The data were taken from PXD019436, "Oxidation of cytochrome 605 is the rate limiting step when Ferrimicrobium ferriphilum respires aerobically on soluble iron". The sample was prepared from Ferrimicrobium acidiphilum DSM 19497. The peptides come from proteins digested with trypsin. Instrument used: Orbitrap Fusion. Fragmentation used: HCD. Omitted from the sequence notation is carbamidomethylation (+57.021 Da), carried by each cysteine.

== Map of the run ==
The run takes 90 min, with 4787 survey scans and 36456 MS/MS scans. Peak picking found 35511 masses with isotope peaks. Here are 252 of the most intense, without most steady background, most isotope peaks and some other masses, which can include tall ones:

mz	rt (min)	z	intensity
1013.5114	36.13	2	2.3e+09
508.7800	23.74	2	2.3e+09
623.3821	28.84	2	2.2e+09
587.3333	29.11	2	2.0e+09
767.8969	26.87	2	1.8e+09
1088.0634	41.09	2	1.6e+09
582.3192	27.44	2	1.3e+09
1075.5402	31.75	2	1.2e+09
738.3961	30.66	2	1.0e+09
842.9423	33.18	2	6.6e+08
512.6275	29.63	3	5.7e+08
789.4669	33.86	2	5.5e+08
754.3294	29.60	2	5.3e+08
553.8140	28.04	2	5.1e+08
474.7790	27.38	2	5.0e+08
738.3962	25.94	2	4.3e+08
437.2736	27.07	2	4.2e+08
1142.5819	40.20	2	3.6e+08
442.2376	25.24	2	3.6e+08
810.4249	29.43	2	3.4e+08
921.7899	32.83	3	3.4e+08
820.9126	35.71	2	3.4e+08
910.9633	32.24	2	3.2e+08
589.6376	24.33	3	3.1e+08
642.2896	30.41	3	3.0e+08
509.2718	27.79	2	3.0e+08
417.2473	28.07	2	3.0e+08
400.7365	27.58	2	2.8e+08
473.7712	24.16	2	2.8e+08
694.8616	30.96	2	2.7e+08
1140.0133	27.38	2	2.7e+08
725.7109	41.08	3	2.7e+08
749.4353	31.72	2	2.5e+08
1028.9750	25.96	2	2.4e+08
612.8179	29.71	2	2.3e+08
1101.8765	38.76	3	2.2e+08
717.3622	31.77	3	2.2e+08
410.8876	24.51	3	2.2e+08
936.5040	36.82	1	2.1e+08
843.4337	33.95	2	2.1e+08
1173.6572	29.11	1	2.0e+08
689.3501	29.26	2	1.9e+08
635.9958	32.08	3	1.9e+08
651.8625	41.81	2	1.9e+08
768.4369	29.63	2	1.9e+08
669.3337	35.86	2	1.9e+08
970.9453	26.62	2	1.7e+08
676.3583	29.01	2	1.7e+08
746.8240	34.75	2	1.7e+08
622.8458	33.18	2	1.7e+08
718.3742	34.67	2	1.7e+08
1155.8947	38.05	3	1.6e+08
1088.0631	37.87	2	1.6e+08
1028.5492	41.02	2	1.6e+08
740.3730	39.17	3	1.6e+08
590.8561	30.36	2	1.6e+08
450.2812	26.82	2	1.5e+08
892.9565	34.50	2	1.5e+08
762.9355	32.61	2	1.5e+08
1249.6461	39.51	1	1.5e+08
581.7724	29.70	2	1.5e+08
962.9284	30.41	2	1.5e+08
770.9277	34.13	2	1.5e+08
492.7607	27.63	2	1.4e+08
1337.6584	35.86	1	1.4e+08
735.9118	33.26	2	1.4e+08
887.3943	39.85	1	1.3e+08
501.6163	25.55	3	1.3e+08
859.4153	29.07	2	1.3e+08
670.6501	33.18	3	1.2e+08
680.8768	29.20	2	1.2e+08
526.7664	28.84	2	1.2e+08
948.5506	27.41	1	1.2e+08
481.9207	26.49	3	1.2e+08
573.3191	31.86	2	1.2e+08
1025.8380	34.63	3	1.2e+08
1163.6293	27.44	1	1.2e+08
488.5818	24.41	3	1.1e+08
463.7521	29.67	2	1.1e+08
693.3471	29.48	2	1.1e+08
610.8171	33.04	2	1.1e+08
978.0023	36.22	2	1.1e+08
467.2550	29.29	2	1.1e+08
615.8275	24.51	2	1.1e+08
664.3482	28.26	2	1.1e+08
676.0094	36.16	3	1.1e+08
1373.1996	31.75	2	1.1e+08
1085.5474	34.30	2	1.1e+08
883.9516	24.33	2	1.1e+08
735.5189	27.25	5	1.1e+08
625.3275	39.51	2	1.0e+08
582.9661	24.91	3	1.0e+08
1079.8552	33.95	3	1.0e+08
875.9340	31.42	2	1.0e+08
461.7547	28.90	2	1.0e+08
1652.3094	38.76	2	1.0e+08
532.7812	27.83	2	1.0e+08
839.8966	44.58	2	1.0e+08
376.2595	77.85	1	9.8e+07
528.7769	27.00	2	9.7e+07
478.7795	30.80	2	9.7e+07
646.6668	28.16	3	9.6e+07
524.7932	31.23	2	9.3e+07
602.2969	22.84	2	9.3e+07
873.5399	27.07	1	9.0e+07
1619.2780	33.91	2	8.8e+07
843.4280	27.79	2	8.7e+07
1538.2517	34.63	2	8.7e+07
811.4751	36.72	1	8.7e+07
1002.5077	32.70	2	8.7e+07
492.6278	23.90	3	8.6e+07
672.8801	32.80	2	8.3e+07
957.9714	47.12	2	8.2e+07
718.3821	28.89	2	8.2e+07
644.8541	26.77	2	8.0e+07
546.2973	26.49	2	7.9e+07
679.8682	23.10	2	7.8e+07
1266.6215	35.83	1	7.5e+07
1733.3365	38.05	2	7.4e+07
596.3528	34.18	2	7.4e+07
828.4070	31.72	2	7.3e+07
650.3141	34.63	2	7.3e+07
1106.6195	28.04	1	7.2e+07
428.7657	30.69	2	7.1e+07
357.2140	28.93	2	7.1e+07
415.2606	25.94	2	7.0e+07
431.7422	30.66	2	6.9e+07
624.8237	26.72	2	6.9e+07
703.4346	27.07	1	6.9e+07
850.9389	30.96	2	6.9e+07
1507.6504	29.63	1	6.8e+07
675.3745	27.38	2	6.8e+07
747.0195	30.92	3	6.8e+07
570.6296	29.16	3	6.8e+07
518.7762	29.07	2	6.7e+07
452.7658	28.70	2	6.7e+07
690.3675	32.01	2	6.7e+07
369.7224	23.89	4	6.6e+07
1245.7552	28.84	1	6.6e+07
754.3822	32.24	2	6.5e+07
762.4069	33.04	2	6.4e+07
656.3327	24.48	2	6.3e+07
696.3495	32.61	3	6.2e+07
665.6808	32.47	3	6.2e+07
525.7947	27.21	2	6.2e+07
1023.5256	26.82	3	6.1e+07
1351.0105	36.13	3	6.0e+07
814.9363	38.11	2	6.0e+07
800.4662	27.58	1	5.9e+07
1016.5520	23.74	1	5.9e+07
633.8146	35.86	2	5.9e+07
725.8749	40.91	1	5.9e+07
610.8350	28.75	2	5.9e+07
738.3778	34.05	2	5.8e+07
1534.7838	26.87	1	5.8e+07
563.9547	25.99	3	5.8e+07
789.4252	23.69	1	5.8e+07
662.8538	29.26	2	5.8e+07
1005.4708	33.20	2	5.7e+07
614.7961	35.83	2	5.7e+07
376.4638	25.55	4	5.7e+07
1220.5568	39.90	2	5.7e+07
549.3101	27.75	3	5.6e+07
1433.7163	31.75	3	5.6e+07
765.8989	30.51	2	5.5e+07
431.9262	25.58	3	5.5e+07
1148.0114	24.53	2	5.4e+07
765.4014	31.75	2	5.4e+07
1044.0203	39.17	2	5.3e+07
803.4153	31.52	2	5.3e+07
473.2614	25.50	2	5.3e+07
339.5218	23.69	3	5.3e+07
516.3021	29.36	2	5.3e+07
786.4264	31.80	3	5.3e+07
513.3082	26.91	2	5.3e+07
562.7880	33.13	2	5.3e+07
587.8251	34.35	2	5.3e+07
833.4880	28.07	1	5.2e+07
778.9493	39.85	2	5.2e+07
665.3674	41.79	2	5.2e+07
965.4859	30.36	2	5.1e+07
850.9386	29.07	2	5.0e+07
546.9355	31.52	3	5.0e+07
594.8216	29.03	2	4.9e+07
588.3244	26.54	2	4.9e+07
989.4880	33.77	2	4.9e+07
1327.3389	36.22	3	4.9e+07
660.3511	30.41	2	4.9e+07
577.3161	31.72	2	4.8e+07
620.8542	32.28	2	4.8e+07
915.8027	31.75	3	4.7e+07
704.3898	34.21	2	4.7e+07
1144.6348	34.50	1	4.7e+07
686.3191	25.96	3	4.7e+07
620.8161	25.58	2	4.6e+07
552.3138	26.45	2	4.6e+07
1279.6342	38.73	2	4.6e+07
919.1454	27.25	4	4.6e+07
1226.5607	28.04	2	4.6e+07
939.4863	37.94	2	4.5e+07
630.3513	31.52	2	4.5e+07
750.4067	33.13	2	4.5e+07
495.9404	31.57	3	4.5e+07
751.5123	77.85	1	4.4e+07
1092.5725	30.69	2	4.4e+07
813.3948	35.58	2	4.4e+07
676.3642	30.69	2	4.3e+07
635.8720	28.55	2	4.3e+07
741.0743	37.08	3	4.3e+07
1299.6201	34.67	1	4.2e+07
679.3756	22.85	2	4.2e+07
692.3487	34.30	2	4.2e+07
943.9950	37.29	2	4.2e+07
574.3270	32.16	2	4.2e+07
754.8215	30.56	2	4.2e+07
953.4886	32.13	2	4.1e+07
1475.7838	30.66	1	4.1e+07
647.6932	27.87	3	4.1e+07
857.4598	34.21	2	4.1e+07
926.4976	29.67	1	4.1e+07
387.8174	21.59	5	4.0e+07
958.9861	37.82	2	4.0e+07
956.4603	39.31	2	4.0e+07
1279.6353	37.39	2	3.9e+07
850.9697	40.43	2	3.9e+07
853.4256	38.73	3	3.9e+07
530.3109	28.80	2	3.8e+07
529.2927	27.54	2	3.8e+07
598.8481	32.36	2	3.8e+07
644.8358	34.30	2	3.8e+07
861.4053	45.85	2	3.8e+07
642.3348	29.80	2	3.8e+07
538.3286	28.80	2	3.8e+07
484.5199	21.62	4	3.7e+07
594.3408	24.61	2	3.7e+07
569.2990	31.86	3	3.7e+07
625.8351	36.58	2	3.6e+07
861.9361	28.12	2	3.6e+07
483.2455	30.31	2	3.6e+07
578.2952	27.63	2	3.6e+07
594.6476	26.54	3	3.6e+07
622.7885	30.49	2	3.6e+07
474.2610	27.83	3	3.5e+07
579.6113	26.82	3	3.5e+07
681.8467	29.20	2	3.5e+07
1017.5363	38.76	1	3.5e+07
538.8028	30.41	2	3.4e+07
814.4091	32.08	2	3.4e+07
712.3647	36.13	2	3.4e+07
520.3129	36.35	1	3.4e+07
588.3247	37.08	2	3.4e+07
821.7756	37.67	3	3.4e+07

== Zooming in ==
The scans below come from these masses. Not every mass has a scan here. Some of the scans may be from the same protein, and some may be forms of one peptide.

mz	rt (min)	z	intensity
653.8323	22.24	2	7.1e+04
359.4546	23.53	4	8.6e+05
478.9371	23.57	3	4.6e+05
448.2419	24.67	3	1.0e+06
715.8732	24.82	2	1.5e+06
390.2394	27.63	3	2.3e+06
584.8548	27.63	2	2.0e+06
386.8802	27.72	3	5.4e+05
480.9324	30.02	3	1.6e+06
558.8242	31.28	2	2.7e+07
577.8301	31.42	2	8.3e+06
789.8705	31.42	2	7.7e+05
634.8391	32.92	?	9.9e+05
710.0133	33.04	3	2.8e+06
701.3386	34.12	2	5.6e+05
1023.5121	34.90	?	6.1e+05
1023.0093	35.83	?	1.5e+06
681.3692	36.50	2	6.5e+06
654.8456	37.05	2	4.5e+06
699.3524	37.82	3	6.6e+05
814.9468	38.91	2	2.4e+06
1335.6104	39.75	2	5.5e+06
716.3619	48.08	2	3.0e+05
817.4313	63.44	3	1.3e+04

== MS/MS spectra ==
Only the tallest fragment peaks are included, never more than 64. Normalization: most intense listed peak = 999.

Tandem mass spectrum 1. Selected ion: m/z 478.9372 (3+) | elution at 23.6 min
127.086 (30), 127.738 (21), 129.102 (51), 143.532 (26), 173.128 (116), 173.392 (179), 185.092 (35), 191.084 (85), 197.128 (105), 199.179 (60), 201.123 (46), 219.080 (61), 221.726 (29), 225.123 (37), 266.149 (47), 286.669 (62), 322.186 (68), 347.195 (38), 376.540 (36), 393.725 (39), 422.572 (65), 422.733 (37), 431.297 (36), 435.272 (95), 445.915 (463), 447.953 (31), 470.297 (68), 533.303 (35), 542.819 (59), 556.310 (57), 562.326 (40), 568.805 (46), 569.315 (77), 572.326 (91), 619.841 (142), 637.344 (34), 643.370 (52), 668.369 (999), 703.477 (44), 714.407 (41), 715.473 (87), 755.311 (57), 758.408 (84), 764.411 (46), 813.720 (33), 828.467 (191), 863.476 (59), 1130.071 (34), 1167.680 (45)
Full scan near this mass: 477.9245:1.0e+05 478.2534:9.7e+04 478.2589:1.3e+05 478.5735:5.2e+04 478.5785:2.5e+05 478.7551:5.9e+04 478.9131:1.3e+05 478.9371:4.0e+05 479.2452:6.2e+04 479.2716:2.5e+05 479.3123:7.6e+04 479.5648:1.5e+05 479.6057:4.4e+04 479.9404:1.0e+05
ID: VPDRPGVAAHIFR, probability 0.99
From: Aspartokinase (ask, A0A0D8FUD5)
Ions assigned: 197.128 b2 | 286.669 y4^2 | 322.186 y2 | 435.272 y3 | 445.915 y12^3 | 562.326 y10^2 | 572.326 y4 | 619.841 y11^2 | 643.370 y5 | 668.369 y12^2 | 714.407 y6 | 863.476 b9

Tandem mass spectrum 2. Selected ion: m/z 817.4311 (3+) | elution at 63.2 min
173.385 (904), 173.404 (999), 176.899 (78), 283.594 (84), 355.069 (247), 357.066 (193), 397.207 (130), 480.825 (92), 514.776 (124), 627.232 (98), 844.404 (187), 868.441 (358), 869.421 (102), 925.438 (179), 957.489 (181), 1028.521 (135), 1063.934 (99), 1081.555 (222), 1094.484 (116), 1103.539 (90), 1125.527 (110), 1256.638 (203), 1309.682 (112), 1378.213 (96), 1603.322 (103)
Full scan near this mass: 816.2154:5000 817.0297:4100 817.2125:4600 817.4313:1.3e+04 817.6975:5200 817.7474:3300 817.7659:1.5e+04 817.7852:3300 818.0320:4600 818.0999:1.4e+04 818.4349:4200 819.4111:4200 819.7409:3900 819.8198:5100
ID: RAESTGEIIALDINVGDTVVYSK, probability 0.90
From: Co-chaperonin GroES (groS1, A0A0D8FX15)
Ions assigned: 397.207 y3 | 514.776 b10^2 | 844.404 b8 | 868.441 y8 | 869.421 b17-NH3^2 | 957.489 b9 | 1028.521 b10 | 1081.555 y10 | 1103.539 y21-NH3^2 | 1256.638 b12 | 1309.682 y12

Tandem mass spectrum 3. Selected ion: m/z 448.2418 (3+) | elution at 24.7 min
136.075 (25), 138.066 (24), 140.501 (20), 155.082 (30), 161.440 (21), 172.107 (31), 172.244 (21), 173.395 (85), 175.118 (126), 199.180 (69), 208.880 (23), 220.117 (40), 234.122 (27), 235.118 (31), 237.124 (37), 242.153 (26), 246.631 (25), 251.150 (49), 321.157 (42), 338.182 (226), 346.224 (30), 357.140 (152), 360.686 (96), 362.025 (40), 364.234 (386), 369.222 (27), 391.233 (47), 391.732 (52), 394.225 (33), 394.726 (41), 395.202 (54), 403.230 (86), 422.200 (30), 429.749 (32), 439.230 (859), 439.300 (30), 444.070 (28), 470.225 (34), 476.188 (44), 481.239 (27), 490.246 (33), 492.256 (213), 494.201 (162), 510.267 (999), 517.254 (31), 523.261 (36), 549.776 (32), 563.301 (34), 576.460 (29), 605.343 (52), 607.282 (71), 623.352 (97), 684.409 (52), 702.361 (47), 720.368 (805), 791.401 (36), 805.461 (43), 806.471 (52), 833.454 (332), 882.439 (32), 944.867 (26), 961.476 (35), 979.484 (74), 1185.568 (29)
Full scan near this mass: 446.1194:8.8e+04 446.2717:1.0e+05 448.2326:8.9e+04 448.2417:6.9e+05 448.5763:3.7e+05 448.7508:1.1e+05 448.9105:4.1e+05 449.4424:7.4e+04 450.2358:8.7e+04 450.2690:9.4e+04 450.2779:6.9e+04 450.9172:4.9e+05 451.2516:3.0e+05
ID: LIHPGSDLATYR, probability 0.98
From: Transposase DDE domain protein (FEAC_20200, A0A0D8FSN9)
Ions assigned: 136.075 immonium Y | 155.082 int PG | 175.118 y1 | 199.180 a2 | 220.117 y3^2 | 235.118 int HP | 246.631 y4-H2O^2 | 251.150 int IH | 321.157 y2-NH3 | 338.182 y2 | 346.224 b3-H2O | 357.140 int PGSD | 360.686 b7^2 | 364.234 b3 | 422.200 y3-NH3 | 439.230 y3 | 470.225 int PGSDL | 481.239 y9-H2O^2 | 490.246 y9^2 | 492.256 y4-H2O | 510.267 y4 | 549.776 y10-H2O^2 | 605.343 b6 | 623.352 y5 | 702.361 b7-H2O | 720.368 b7 | 805.461 a8 | 833.454 b8 | 882.439 y8 | 961.476 y9-H2O | 979.484 y9

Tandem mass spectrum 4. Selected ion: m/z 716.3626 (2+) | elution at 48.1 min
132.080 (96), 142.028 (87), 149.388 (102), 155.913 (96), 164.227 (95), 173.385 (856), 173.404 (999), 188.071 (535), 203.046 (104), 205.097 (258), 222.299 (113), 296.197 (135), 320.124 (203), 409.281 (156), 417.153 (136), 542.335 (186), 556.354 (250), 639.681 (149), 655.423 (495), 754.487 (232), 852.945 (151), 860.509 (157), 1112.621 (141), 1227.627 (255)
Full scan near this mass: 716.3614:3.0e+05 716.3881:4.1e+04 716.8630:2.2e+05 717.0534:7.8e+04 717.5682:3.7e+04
ID: LPVVFVVEDNDW, probability 0.99
From: Acetoin:2,6-dichlorophenolindophenol oxidoreductase subunit alpha (acoA1, A0A0D8FWC0)
Ions assigned: 205.097 y1 | 296.197 int PVV | 320.124 y2 | 409.281 b4 | 542.335 int PVVFV | 556.354 b5 | 655.423 b6 | 754.487 b7 | 1227.627 b11

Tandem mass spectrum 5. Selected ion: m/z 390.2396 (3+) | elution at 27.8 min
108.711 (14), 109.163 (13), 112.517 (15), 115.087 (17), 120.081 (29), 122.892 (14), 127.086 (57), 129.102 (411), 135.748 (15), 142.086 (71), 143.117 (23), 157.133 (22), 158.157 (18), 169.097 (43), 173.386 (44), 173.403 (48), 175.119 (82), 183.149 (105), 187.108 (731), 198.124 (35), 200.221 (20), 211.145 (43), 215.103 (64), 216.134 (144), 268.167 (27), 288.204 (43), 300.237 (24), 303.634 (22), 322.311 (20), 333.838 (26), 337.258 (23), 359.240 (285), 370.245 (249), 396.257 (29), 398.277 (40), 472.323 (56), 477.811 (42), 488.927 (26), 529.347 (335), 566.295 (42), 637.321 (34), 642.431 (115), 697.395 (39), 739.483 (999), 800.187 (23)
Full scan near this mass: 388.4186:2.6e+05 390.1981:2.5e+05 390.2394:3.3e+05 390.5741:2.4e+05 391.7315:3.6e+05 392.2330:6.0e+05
ID: DVSKPLGLAIR, probability 0.99
From: Putative oxidoreductasec (FEAC_04140, A0A0D8FWK3)
Ions assigned: 175.119 y1 | 183.149 int PL-CO | 187.108 a2 | 198.124 int SK-H2O | 211.145 int PL | 215.103 b2 | 216.134 int SK | 268.167 int PLG | 288.204 y2 | 359.240 y3 | 370.245 y7^2 | 472.323 y4 | 477.811 y9^2 | 529.347 y5 | 642.431 y6 | 697.395 b7 | 739.483 y7

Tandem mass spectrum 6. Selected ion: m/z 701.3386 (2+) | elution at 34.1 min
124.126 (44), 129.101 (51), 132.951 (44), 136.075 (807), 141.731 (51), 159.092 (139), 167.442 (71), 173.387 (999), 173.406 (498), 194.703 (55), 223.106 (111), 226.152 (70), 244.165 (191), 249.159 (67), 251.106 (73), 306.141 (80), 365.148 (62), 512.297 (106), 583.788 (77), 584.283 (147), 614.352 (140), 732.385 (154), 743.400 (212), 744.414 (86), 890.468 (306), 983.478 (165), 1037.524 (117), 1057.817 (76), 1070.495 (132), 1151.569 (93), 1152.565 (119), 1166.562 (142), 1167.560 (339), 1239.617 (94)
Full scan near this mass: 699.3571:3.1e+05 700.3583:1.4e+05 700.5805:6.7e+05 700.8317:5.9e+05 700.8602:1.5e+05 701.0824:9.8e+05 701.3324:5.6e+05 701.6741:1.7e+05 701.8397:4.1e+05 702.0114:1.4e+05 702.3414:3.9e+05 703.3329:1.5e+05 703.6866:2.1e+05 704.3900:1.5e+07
ID: YSNFFELQQ[+0.9840]PK, probability 0.50 or YSNFFELQ[+0.9840]QPK, probability 0.45
Positional isomers that this scan does not fully resolve.
From: DSBA-like thioredoxin domain protein (FEAC_13840, A0A0D8FX86)
Ions assigned for the first candidate: 129.101 y1-H2O | 136.075 immonium Y | 223.106 a2 | 244.165 y2 | 251.106 b2 | 365.148 b3 | 614.352 y5 | 743.400 y6 | 890.468 y7 | 1037.524 y8 | 1151.569 y9 | 1152.565 y9 isotope

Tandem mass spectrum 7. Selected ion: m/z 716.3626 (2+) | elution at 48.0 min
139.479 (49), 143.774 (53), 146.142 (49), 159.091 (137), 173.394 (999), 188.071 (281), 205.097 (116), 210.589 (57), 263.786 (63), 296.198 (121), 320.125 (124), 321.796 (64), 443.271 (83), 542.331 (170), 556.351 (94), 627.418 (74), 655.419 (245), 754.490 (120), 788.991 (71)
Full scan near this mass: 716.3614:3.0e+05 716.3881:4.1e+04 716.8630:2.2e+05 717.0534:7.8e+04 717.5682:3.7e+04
The same precursor as scan 4 and at about the same time. The peaks in common include that scan's b5, b6, b7, y1 and y2.
ID: LPVVFVVEDNDW, probability 0.90
From: Acetoin:2,6-dichlorophenolindophenol oxidoreductase subunit alpha (acoA1, A0A0D8FWC0)
Ions assigned: 159.091 immonium W | 205.097 y1 | 296.198 int PVV | 320.125 y2 | 542.331 int PVVFV | 556.351 b5 | 655.419 b6 | 754.490 b7

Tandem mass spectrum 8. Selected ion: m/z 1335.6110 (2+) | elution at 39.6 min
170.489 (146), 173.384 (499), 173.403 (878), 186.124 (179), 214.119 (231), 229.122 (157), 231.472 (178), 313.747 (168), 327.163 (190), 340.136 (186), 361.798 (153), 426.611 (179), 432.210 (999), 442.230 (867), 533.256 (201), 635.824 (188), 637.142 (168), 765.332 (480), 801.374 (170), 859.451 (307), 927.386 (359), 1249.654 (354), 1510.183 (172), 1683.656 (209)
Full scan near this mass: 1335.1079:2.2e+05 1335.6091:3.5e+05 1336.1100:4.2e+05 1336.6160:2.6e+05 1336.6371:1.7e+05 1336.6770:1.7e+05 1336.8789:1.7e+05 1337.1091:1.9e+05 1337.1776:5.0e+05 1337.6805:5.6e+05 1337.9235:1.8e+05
ID: none found

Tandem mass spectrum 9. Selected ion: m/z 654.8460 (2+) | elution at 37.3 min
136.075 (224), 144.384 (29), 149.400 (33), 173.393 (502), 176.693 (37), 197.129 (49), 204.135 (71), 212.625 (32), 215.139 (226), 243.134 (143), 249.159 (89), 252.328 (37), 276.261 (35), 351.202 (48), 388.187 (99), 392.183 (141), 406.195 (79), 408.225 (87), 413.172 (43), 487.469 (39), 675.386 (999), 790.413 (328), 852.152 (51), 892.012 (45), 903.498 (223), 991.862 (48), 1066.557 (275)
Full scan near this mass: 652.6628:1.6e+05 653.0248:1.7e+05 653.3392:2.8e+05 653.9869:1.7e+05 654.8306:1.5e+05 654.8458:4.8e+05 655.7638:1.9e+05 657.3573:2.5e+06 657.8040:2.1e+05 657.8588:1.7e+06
ID: ELYLDPGIGFGK, probability 0.99
From: Dihydropteroate synthase (folP1, A0A0D8FXI3)
Ions assigned: 136.075 immonium Y | 204.135 y2 | 215.139 a2 | 243.134 b2 | 351.202 y3 | 388.187 b3-H2O | 392.183 int YLD | 406.195 b3 | 408.225 y4 | 675.386 y7 | 790.413 y8 | 903.498 y9 | 1066.557 y10

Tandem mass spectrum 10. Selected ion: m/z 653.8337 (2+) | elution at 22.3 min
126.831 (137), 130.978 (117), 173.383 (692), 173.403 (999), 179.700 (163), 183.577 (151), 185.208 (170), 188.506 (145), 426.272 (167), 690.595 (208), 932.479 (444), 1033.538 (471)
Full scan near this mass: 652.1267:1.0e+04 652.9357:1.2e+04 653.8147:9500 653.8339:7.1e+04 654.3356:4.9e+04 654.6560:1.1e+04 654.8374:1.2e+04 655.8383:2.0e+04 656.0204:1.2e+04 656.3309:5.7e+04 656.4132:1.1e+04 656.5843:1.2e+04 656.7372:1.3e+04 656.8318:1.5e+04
ID: SVSTSVVSNAERA, probability 0.60
From: Acetoin:2,6-dichlorophenolindophenol oxidoreductase subunit alpha (acoA1, A0A0D8FWC0), if the peptide is right
Ions assigned: 932.479 b10 | 1033.538 y10

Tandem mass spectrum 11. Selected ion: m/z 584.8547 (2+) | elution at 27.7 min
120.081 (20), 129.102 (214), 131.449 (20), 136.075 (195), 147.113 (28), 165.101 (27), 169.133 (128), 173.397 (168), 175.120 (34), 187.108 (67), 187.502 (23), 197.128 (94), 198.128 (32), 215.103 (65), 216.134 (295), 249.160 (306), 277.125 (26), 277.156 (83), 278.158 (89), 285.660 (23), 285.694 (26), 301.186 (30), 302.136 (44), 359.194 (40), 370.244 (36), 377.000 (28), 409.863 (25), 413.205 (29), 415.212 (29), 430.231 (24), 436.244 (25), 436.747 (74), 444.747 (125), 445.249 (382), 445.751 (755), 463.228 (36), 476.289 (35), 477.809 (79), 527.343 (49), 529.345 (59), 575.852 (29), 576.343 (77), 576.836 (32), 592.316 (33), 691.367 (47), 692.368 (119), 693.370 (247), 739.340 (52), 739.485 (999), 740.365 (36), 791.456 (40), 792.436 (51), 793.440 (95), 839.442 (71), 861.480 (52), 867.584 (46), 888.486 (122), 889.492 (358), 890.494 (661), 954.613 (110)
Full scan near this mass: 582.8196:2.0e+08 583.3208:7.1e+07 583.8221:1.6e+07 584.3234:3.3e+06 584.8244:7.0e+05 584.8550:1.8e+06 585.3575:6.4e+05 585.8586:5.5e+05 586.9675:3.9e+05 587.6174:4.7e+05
The same neutral mass as scan 5, at another charge and at about the same time. Recurring here: scan 5's b2, y1, y5, y7, y7^2 and y9^2.
ID: DVSKPLGLAIR, probability 0.98
From: Putative oxidoreductasec (FEAC_04140, A0A0D8FWK3)
Ions assigned: 175.120 y1 | 187.108 a2 | 215.103 b2 | 302.136 b3 | 370.244 y7^2 | 413.205 b4-NH3 | 430.231 b4 | 477.809 y9^2 | 527.343 y10^2 | 529.345 y5 | 575.852 prec-H2O^2 | 576.343 prec-NH3^2 | 739.485 y7 | 793.440 b8-NH3 | 867.584 y8 | 954.613 y9

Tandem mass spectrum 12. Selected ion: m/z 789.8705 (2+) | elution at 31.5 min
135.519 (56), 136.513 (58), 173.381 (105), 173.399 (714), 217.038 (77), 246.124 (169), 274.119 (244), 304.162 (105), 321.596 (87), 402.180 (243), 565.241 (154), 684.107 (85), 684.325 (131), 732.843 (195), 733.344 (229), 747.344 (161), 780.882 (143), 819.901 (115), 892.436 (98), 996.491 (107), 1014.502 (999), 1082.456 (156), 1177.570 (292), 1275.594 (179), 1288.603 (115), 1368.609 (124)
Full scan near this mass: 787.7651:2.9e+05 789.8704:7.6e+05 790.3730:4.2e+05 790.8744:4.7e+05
ID: SWQYPAVGHTVNGY, probability 0.90
From: Uncharacterized protein (FEAC_15460, A0A0D8FV03)
Ions assigned: 246.124 a2 | 274.119 b2 | 402.180 b3 | 565.241 b4 | 747.344 y7 | 996.491 y10-H2O | 1014.502 y10 | 1177.570 y11 | 1288.603 y12-NH3

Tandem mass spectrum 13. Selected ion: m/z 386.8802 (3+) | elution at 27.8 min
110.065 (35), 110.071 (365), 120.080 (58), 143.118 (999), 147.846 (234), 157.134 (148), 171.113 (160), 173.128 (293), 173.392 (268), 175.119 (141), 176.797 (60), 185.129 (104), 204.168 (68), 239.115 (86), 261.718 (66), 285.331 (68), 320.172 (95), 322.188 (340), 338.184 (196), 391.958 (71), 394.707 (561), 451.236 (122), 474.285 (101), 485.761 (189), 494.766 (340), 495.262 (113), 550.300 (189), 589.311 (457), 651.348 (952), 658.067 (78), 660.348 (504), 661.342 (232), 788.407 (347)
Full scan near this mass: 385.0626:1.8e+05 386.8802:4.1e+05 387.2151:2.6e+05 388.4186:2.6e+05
ID: GLSLHTVEFR, probability 0.99
From: Acyl-CoA dehydrogenase (mmgC6, A0A0D8FQM2)
Ions assigned: 110.071 immonium H | 120.080 immonium F | 143.118 a2 | 171.113 b2 | 175.119 y1 | 239.115 int HT | 320.172 int SLH-H2O | 322.188 y2 | 338.184 int SLH | 394.707 y6^2 | 451.236 y3 | 485.761 y8-H2O^2 | 494.766 y8^2 | 550.300 y4 | 651.348 y5 | 788.407 y6

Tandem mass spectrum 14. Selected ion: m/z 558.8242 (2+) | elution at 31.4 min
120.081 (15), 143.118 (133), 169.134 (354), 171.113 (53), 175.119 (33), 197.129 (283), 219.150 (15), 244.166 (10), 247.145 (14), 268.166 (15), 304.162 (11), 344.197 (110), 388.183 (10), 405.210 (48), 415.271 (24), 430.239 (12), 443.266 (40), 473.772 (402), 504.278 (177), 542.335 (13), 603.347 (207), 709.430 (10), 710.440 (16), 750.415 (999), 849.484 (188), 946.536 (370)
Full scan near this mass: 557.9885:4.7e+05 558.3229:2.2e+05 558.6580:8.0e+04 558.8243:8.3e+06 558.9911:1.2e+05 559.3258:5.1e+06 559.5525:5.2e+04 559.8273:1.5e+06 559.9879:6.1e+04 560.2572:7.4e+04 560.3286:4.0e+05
ID: AVPVFVVTER, probability 0.99
From: 3-phenylpropionate/cinnamic acid dioxygenase ferredoxin subunit (hcaC, A0A0D8FYA2)
Ions assigned: 120.081 immonium F | 143.118 a2 | 169.134 int VP-CO | 171.113 b2 | 175.119 y1 | 197.129 int VP | 219.150 int VF-CO | 247.145 int VF | 268.166 b3 | 304.162 y2 | 344.197 int PVF | 388.183 y3-NH3 | 405.210 y3 | 443.266 int VPVF | 473.772 y8^2 | 504.278 y4 | 542.335 int PVFVV | 603.347 y5 | 750.415 y6 | 849.484 y7 | 946.536 y8

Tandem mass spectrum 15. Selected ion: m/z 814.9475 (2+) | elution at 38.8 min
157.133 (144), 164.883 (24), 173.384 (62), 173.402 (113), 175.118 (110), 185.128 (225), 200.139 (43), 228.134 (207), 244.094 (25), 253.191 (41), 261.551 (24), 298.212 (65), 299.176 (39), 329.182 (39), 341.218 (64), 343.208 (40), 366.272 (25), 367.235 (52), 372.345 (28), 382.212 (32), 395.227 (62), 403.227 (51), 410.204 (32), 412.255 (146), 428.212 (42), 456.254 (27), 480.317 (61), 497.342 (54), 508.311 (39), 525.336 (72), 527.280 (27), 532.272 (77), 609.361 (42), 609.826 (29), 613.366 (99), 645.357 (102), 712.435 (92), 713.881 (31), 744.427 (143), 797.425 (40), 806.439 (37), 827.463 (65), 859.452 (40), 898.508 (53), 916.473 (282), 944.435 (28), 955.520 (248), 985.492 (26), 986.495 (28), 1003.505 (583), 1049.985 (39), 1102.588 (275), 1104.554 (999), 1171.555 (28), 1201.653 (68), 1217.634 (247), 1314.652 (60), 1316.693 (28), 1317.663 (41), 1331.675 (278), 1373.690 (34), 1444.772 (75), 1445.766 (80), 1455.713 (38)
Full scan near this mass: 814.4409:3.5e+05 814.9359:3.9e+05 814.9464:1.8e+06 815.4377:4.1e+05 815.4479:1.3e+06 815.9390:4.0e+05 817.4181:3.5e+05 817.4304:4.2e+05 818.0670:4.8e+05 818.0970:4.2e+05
ID: ALLNLTSGDVIELDR, probability 0.99
From: Flagellar motor switch protein FliN (fliN, A0A0D8FTX9)
Ions assigned: 157.133 a2 | 175.118 y1 | 185.128 b2 | 200.139 int LN-CO | 228.134 int LN | 298.212 b3 | 329.182 int NLT | 341.218 int LLN | 395.227 b4-NH3 | 403.227 y3 | 412.255 b4 | 497.342 a5 | 508.311 b5-NH3 | 525.336 b5 | 532.272 y4 | 609.361 b6-NH3 | 645.357 y5 | 713.881 y13-H2O^2 | 744.427 y6 | 806.439 prec-NH3^2 | 859.452 y7 | 916.473 y8 | 985.492 y9-H2O | 986.495 y9-H2O isotope | 1003.505 y9 | 1104.554 y10 | 1217.634 y11 | 1314.652 y12-NH3 | 1331.675 y12 | 1444.772 y13 | 1445.766 y13 isotope
Further peaks fit a co-eluting peptide: LAAGDVFGADVPVELR (2+), giving 428.212 b5 | 527.280 b6 | 613.366 y5 | 712.435 y6 | 827.463 y7 | 955.520 y9 | 1102.588 y10 | 1201.653 y11

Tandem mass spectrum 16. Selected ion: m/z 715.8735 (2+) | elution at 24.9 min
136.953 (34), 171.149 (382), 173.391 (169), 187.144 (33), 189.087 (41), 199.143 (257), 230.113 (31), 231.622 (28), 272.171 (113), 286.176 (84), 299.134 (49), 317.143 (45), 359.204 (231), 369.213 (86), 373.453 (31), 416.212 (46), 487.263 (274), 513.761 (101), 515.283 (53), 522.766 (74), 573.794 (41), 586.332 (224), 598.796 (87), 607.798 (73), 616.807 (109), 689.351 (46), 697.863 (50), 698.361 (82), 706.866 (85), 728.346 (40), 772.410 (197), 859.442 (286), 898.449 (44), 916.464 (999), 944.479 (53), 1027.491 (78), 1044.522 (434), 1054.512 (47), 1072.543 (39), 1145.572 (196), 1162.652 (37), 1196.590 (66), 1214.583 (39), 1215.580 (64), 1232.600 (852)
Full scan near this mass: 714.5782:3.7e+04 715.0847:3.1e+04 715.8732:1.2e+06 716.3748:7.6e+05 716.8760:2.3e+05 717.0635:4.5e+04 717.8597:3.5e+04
ID: VVSTQGSWVQSPR, probability 0.99
From: Cna protein B-type domain protein (FEAC_27470, A0A0D8FTC9)
Ions assigned: 171.149 a2 | 189.087 int ST | 199.143 b2 | 230.113 int TQ | 272.171 y2 | 286.176 b3 | 299.134 int STQ-H2O | 317.143 int STQ | 359.204 y3 | 369.213 b4-H2O | 416.212 int VSTQ | 487.263 y4 | 513.761 y9-H2O^2 | 515.283 b5 | 522.766 y9^2 | 586.332 y5 | 607.798 y11-H2O^2 | 616.807 y11^2 | 706.866 prec-H2O^2 | 772.410 y6 | 859.442 y7 | 898.449 y8-H2O | 916.464 y8 | 944.479 b9 | 1027.491 y9-NH3 | 1044.522 y9 | 1072.543 b10 | 1145.572 y10 | 1214.583 y11-H2O | 1215.580 y11-NH3 | 1232.600 y11

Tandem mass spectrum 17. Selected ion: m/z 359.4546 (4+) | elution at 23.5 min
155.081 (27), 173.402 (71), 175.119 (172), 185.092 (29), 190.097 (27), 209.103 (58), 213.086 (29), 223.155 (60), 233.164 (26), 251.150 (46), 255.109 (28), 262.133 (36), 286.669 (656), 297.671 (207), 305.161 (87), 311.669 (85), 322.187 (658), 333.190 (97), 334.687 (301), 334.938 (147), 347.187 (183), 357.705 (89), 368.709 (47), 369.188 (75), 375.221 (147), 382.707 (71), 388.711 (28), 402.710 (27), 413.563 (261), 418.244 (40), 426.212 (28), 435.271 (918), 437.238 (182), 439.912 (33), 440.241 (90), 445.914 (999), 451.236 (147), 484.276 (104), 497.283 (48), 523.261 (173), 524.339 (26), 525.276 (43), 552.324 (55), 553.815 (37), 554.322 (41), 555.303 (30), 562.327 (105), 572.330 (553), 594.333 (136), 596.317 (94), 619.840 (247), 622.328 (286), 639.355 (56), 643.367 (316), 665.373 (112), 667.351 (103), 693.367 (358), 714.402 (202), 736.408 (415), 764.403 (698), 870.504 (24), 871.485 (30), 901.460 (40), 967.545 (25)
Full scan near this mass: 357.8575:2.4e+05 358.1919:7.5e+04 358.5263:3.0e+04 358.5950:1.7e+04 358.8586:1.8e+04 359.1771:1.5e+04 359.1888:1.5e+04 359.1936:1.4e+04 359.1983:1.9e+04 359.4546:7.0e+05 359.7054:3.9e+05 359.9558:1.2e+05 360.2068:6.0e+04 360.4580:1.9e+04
The same neutral mass as scan 1, in a different charge state and at about the same time. Recurring here: that scan's y3, y4, y4^2, y5, y6, y10^2, y11^2 and y12^3.
ID: VPDRPGVAAHIFR, probability 0.99
From: Aspartokinase (ask, A0A0D8FUD5)
Ions assigned: 155.081 int PG | 175.119 y1 | 185.092 int PD-CO | 209.103 int AH | 213.086 int PD | 223.155 int HI-CO | 251.150 int HI | 286.669 y4^2 | 305.161 y2-NH3 | 311.669 b6^2 | 322.187 y2 | 334.687 y12^4 | 334.938 y12^4 isotope | 357.705 y6^2 | 369.188 int PDR | 375.221 y10^3 | 413.563 y11^3 | 418.244 y3-NH3 | 426.212 int DRPG | 435.271 y3 | 445.914 y12^3 | 484.276 y9^2 | 523.261 int PDRPG | 553.815 y10-NH3^2 | 554.322 y4-H2O | 555.303 y4-NH3 | 562.327 y10^2 | 572.330 y4 | 594.333 a6 | 619.840 y11^2 | 622.328 b6 | 643.367 y5 | 714.402 y6 | 967.545 y9

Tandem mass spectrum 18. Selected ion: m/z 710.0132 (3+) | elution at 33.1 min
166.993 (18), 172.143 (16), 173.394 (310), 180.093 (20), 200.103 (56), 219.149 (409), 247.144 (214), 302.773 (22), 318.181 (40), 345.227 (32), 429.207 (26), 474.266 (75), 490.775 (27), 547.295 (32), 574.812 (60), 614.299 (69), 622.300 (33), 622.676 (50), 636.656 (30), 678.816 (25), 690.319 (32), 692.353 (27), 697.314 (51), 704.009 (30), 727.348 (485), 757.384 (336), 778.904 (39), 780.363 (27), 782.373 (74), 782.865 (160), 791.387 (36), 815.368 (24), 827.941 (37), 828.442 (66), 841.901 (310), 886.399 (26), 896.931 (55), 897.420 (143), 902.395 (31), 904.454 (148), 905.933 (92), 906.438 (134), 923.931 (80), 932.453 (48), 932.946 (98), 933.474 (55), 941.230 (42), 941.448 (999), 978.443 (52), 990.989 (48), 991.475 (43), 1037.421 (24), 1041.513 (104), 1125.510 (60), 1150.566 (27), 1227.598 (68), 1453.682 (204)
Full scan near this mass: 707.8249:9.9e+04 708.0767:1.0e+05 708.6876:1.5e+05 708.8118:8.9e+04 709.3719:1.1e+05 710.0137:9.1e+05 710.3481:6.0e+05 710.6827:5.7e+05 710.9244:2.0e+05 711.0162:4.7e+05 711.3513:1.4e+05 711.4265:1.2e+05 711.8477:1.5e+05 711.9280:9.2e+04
ID: FVAQTQPEWHFPADEGLR, probability 0.99
From: Putative oxidoreductasec (FEAC_04140, A0A0D8FWK3)
Ions assigned: 200.103 int AQ | 219.149 a2 | 247.144 b2 | 318.181 b3 | 345.227 y3 | 429.207 b4-NH3 | 474.266 y4 | 547.295 b5 | 614.299 y10^2 | 678.816 y11^2 | 697.314 int PEWHF | 704.009 prec-H2O^3 | 727.348 y12^2 | 757.384 y7 | 782.373 y13-H2O^2 | 782.865 y13-NH3^2 | 791.387 y13^2 | 841.901 y14^2 | 896.931 y15-H2O^2 | 897.420 y15-NH3^2 | 904.454 y8 | 905.933 y15^2 | 906.438 y15^2 isotope | 932.453 y16-H2O^2 | 932.946 y16-NH3^2 | 941.448 y16^2 | 990.989 y17^2 | 1041.513 y9 | 1227.598 y10 | 1453.682 y12

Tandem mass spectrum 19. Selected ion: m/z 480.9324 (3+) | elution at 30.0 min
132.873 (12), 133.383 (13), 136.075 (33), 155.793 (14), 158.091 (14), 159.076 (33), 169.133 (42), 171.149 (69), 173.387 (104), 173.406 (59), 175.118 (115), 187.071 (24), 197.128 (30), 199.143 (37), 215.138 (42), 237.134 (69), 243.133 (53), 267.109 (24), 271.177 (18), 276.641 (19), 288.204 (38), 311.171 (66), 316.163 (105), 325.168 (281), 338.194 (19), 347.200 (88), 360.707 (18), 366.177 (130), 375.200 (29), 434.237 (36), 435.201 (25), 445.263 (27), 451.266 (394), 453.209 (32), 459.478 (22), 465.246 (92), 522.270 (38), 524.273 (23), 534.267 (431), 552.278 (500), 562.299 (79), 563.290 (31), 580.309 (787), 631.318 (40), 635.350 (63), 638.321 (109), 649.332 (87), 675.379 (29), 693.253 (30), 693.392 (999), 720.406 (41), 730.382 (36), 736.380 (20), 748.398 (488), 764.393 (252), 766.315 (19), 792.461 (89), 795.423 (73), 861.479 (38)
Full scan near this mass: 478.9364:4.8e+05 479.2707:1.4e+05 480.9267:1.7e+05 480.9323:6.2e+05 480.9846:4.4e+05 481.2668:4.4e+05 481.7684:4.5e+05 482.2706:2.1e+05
ID: VHEVSPVIEYLR, probability 0.99
From: Dihydropteroate synthase (folP1, A0A0D8FXI3)
Ions assigned: 136.075 immonium Y | 158.091 y1-NH3 | 169.133 int PV-CO | 175.118 y1 | 197.128 int PV | 215.138 int IE-CO | 237.134 b2 | 243.133 int IE | 267.109 int HE | 271.177 y2-NH3 | 276.641 b5^2 | 288.204 y2 | 316.163 b6-H2O^2 | 325.168 b6^2 | 338.194 y5-H2O^2 | 347.200 y5^2 | 366.177 b3 | 434.237 y3-NH3 | 445.263 y7^2 | 451.266 y3 | 453.209 int HEVS | 465.246 b4 | 534.267 b5-H2O | 552.278 b5 | 562.299 y4-H2O | 580.309 y4 | 631.318 b6-H2O | 649.332 b6 | 675.379 y5-H2O | 693.392 y5 | 720.406 a7 | 730.382 b7-H2O | 748.398 b7 | 792.461 y6 | 861.479 b8
Further peaks fit a co-eluting peptide: VVELFEAR (2+), giving 199.143 b2 | 375.200 y3 | 522.270 y4 | 635.350 y5 | 764.393 y6

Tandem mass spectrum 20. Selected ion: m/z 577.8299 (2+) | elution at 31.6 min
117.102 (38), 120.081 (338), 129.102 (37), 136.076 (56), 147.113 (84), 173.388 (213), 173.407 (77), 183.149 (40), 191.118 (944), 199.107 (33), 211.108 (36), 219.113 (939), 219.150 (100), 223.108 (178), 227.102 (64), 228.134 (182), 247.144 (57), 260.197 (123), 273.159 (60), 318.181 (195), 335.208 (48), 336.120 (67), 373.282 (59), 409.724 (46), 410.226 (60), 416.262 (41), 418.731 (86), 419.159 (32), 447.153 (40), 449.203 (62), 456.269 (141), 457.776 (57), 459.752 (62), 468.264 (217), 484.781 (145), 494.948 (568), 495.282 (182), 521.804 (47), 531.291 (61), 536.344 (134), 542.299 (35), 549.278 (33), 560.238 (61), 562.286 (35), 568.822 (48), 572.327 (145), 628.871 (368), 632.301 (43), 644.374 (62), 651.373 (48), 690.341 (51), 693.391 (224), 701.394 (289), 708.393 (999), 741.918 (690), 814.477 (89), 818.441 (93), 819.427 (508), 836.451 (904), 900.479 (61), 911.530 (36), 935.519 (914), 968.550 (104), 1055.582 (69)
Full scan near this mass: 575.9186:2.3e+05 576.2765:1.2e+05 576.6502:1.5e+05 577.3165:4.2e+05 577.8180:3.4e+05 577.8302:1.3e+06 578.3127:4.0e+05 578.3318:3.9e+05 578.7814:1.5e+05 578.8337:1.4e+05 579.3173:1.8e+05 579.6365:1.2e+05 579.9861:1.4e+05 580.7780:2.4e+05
ID: VSGPIGLDLGAR, probability 0.90
From: Putative xanthine dehydrogenase subunit A (pucA, A0A0D8FWN5)
Ions assigned: 416.262 y4 | 456.269 y9^2 | 484.781 y10^2 | 531.291 y5 | 568.822 prec-H2O^2 | 644.374 y6 | 701.394 y7 | 814.477 y8 | 911.530 y9 | 968.550 y10 | 1055.582 y11
Further peaks fit a co-eluting peptide: AFVQGDYLLK (2+), giving 147.113 y1 | 219.113 b2 | 260.197 y2 | 318.181 b3 | 373.282 y3 | 536.344 y4 | 651.373 y5 | 708.393 y6 | 836.451 y7 | 935.519 y8

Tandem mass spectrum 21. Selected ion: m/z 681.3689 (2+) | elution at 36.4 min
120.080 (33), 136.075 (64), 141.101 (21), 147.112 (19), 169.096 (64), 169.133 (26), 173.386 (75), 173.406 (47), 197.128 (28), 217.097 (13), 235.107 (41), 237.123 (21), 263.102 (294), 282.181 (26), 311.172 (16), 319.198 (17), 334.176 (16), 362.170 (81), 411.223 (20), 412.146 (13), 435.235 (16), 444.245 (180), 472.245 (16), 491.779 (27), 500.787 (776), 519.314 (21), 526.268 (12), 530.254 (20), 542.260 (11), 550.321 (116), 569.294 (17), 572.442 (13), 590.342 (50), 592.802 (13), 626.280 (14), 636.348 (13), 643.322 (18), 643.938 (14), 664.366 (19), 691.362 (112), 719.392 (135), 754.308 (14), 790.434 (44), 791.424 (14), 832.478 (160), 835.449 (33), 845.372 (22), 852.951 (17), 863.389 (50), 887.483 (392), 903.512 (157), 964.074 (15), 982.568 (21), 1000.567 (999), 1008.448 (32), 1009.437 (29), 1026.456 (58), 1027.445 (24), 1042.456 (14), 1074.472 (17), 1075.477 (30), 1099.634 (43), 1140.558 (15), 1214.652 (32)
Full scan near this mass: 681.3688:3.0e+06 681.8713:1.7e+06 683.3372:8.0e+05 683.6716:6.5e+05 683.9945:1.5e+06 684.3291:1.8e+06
ID: FDVPAIEASLATK, probability 0.99
From: Putative xanthine dehydrogenase subunit A (pucA, A0A0D8FWN5)
Ions assigned: 120.080 immonium F | 141.101 int PA-CO | 147.112 y1 | 169.096 int PA | 169.133 int VP-CO | 197.128 int VP | 235.107 a2 | 263.102 b2 | 282.181 int PAI | 319.198 y3 | 334.176 a3 | 362.170 b3 | 411.223 int PAIE | 491.779 y10-H2O^2 | 500.787 y10^2 | 519.314 y5 | 550.321 y11^2 | 569.294 int PAIEAS | 719.392 y7 | 832.478 y8 | 903.512 y9 | 1000.567 y10 | 1099.634 y11 | 1214.652 y12

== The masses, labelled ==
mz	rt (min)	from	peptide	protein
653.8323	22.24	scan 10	SVSTSVVSNAERA (uncertain)	acoA1, if the peptide is right
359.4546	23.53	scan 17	VPDRPGVAAHIFR	ask
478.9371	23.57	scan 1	VPDRPGVAAHIFR	ask
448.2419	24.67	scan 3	LIHPGSDLATYR	Transposase DDE domain protein (A0A0D8FSN9)
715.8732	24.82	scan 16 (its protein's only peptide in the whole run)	VVSTQGSWVQSPR	Cna protein B-type domain protein (A0A0D8FTC9) (rests on one peptide)
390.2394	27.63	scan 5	DVSKPLGLAIR	Putative oxidoreductasec (A0A0D8FWK3)
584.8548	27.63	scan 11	DVSKPLGLAIR	Putative oxidoreductasec (A0A0D8FWK3)
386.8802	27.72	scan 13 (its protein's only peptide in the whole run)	GLSLHTVEFR	mmgC6 (rests on one peptide)
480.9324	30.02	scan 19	VHEVSPVIEYLR	folP1
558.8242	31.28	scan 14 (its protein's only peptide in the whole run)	AVPVFVVTER	hcaC (rests on one peptide)
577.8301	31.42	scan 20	VSGPIGLDLGAR	pucA
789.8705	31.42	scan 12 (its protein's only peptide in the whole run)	SWQYPAVGHTVNGY	Uncharacterized protein (A0A0D8FV03) (rests on one peptide)
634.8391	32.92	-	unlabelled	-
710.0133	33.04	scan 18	FVAQTQPEWHFPADEGLR	Putative oxidoreductasec (A0A0D8FWK3)
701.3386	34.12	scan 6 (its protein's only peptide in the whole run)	YSNFFELQQ[+0.9840]PK (site uncertain)	DSBA-like thioredoxin domain protein (A0A0D8FX86) (rests on one peptide)
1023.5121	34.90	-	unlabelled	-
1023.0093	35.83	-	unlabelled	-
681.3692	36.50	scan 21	FDVPAIEASLATK	pucA
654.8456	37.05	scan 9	ELYLDPGIGFGK	folP1
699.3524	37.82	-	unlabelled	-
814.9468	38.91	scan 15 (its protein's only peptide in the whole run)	ALLNLTSGDVIELDR	fliN (rests on one peptide)
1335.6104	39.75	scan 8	unlabelled	-
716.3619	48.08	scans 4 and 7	LPVVFVVEDNDW	acoA1
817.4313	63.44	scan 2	RAESTGEIIALDINVGDTVVYSK	groS1

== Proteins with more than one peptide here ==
- Scans 5, 11 and 18: 2 peptides of Putative oxidoreductasec (FEAC_04140, A0A0D8FWK3). These scans cover residues 182-192 and 258-275 of its 420 residues.
- Scans 9 and 19: 2 peptides of Dihydropteroate synthase (folP1, A0A0D8FXI3). These scans cover residues 171-182 and 250-261 of its 272 residues.
- Scans 20 and 21: 2 peptides of Putative xanthine dehydrogenase subunit A (pucA, A0A0D8FWN5). These scans cover residues 306-318 and 352-363 of its 403 residues.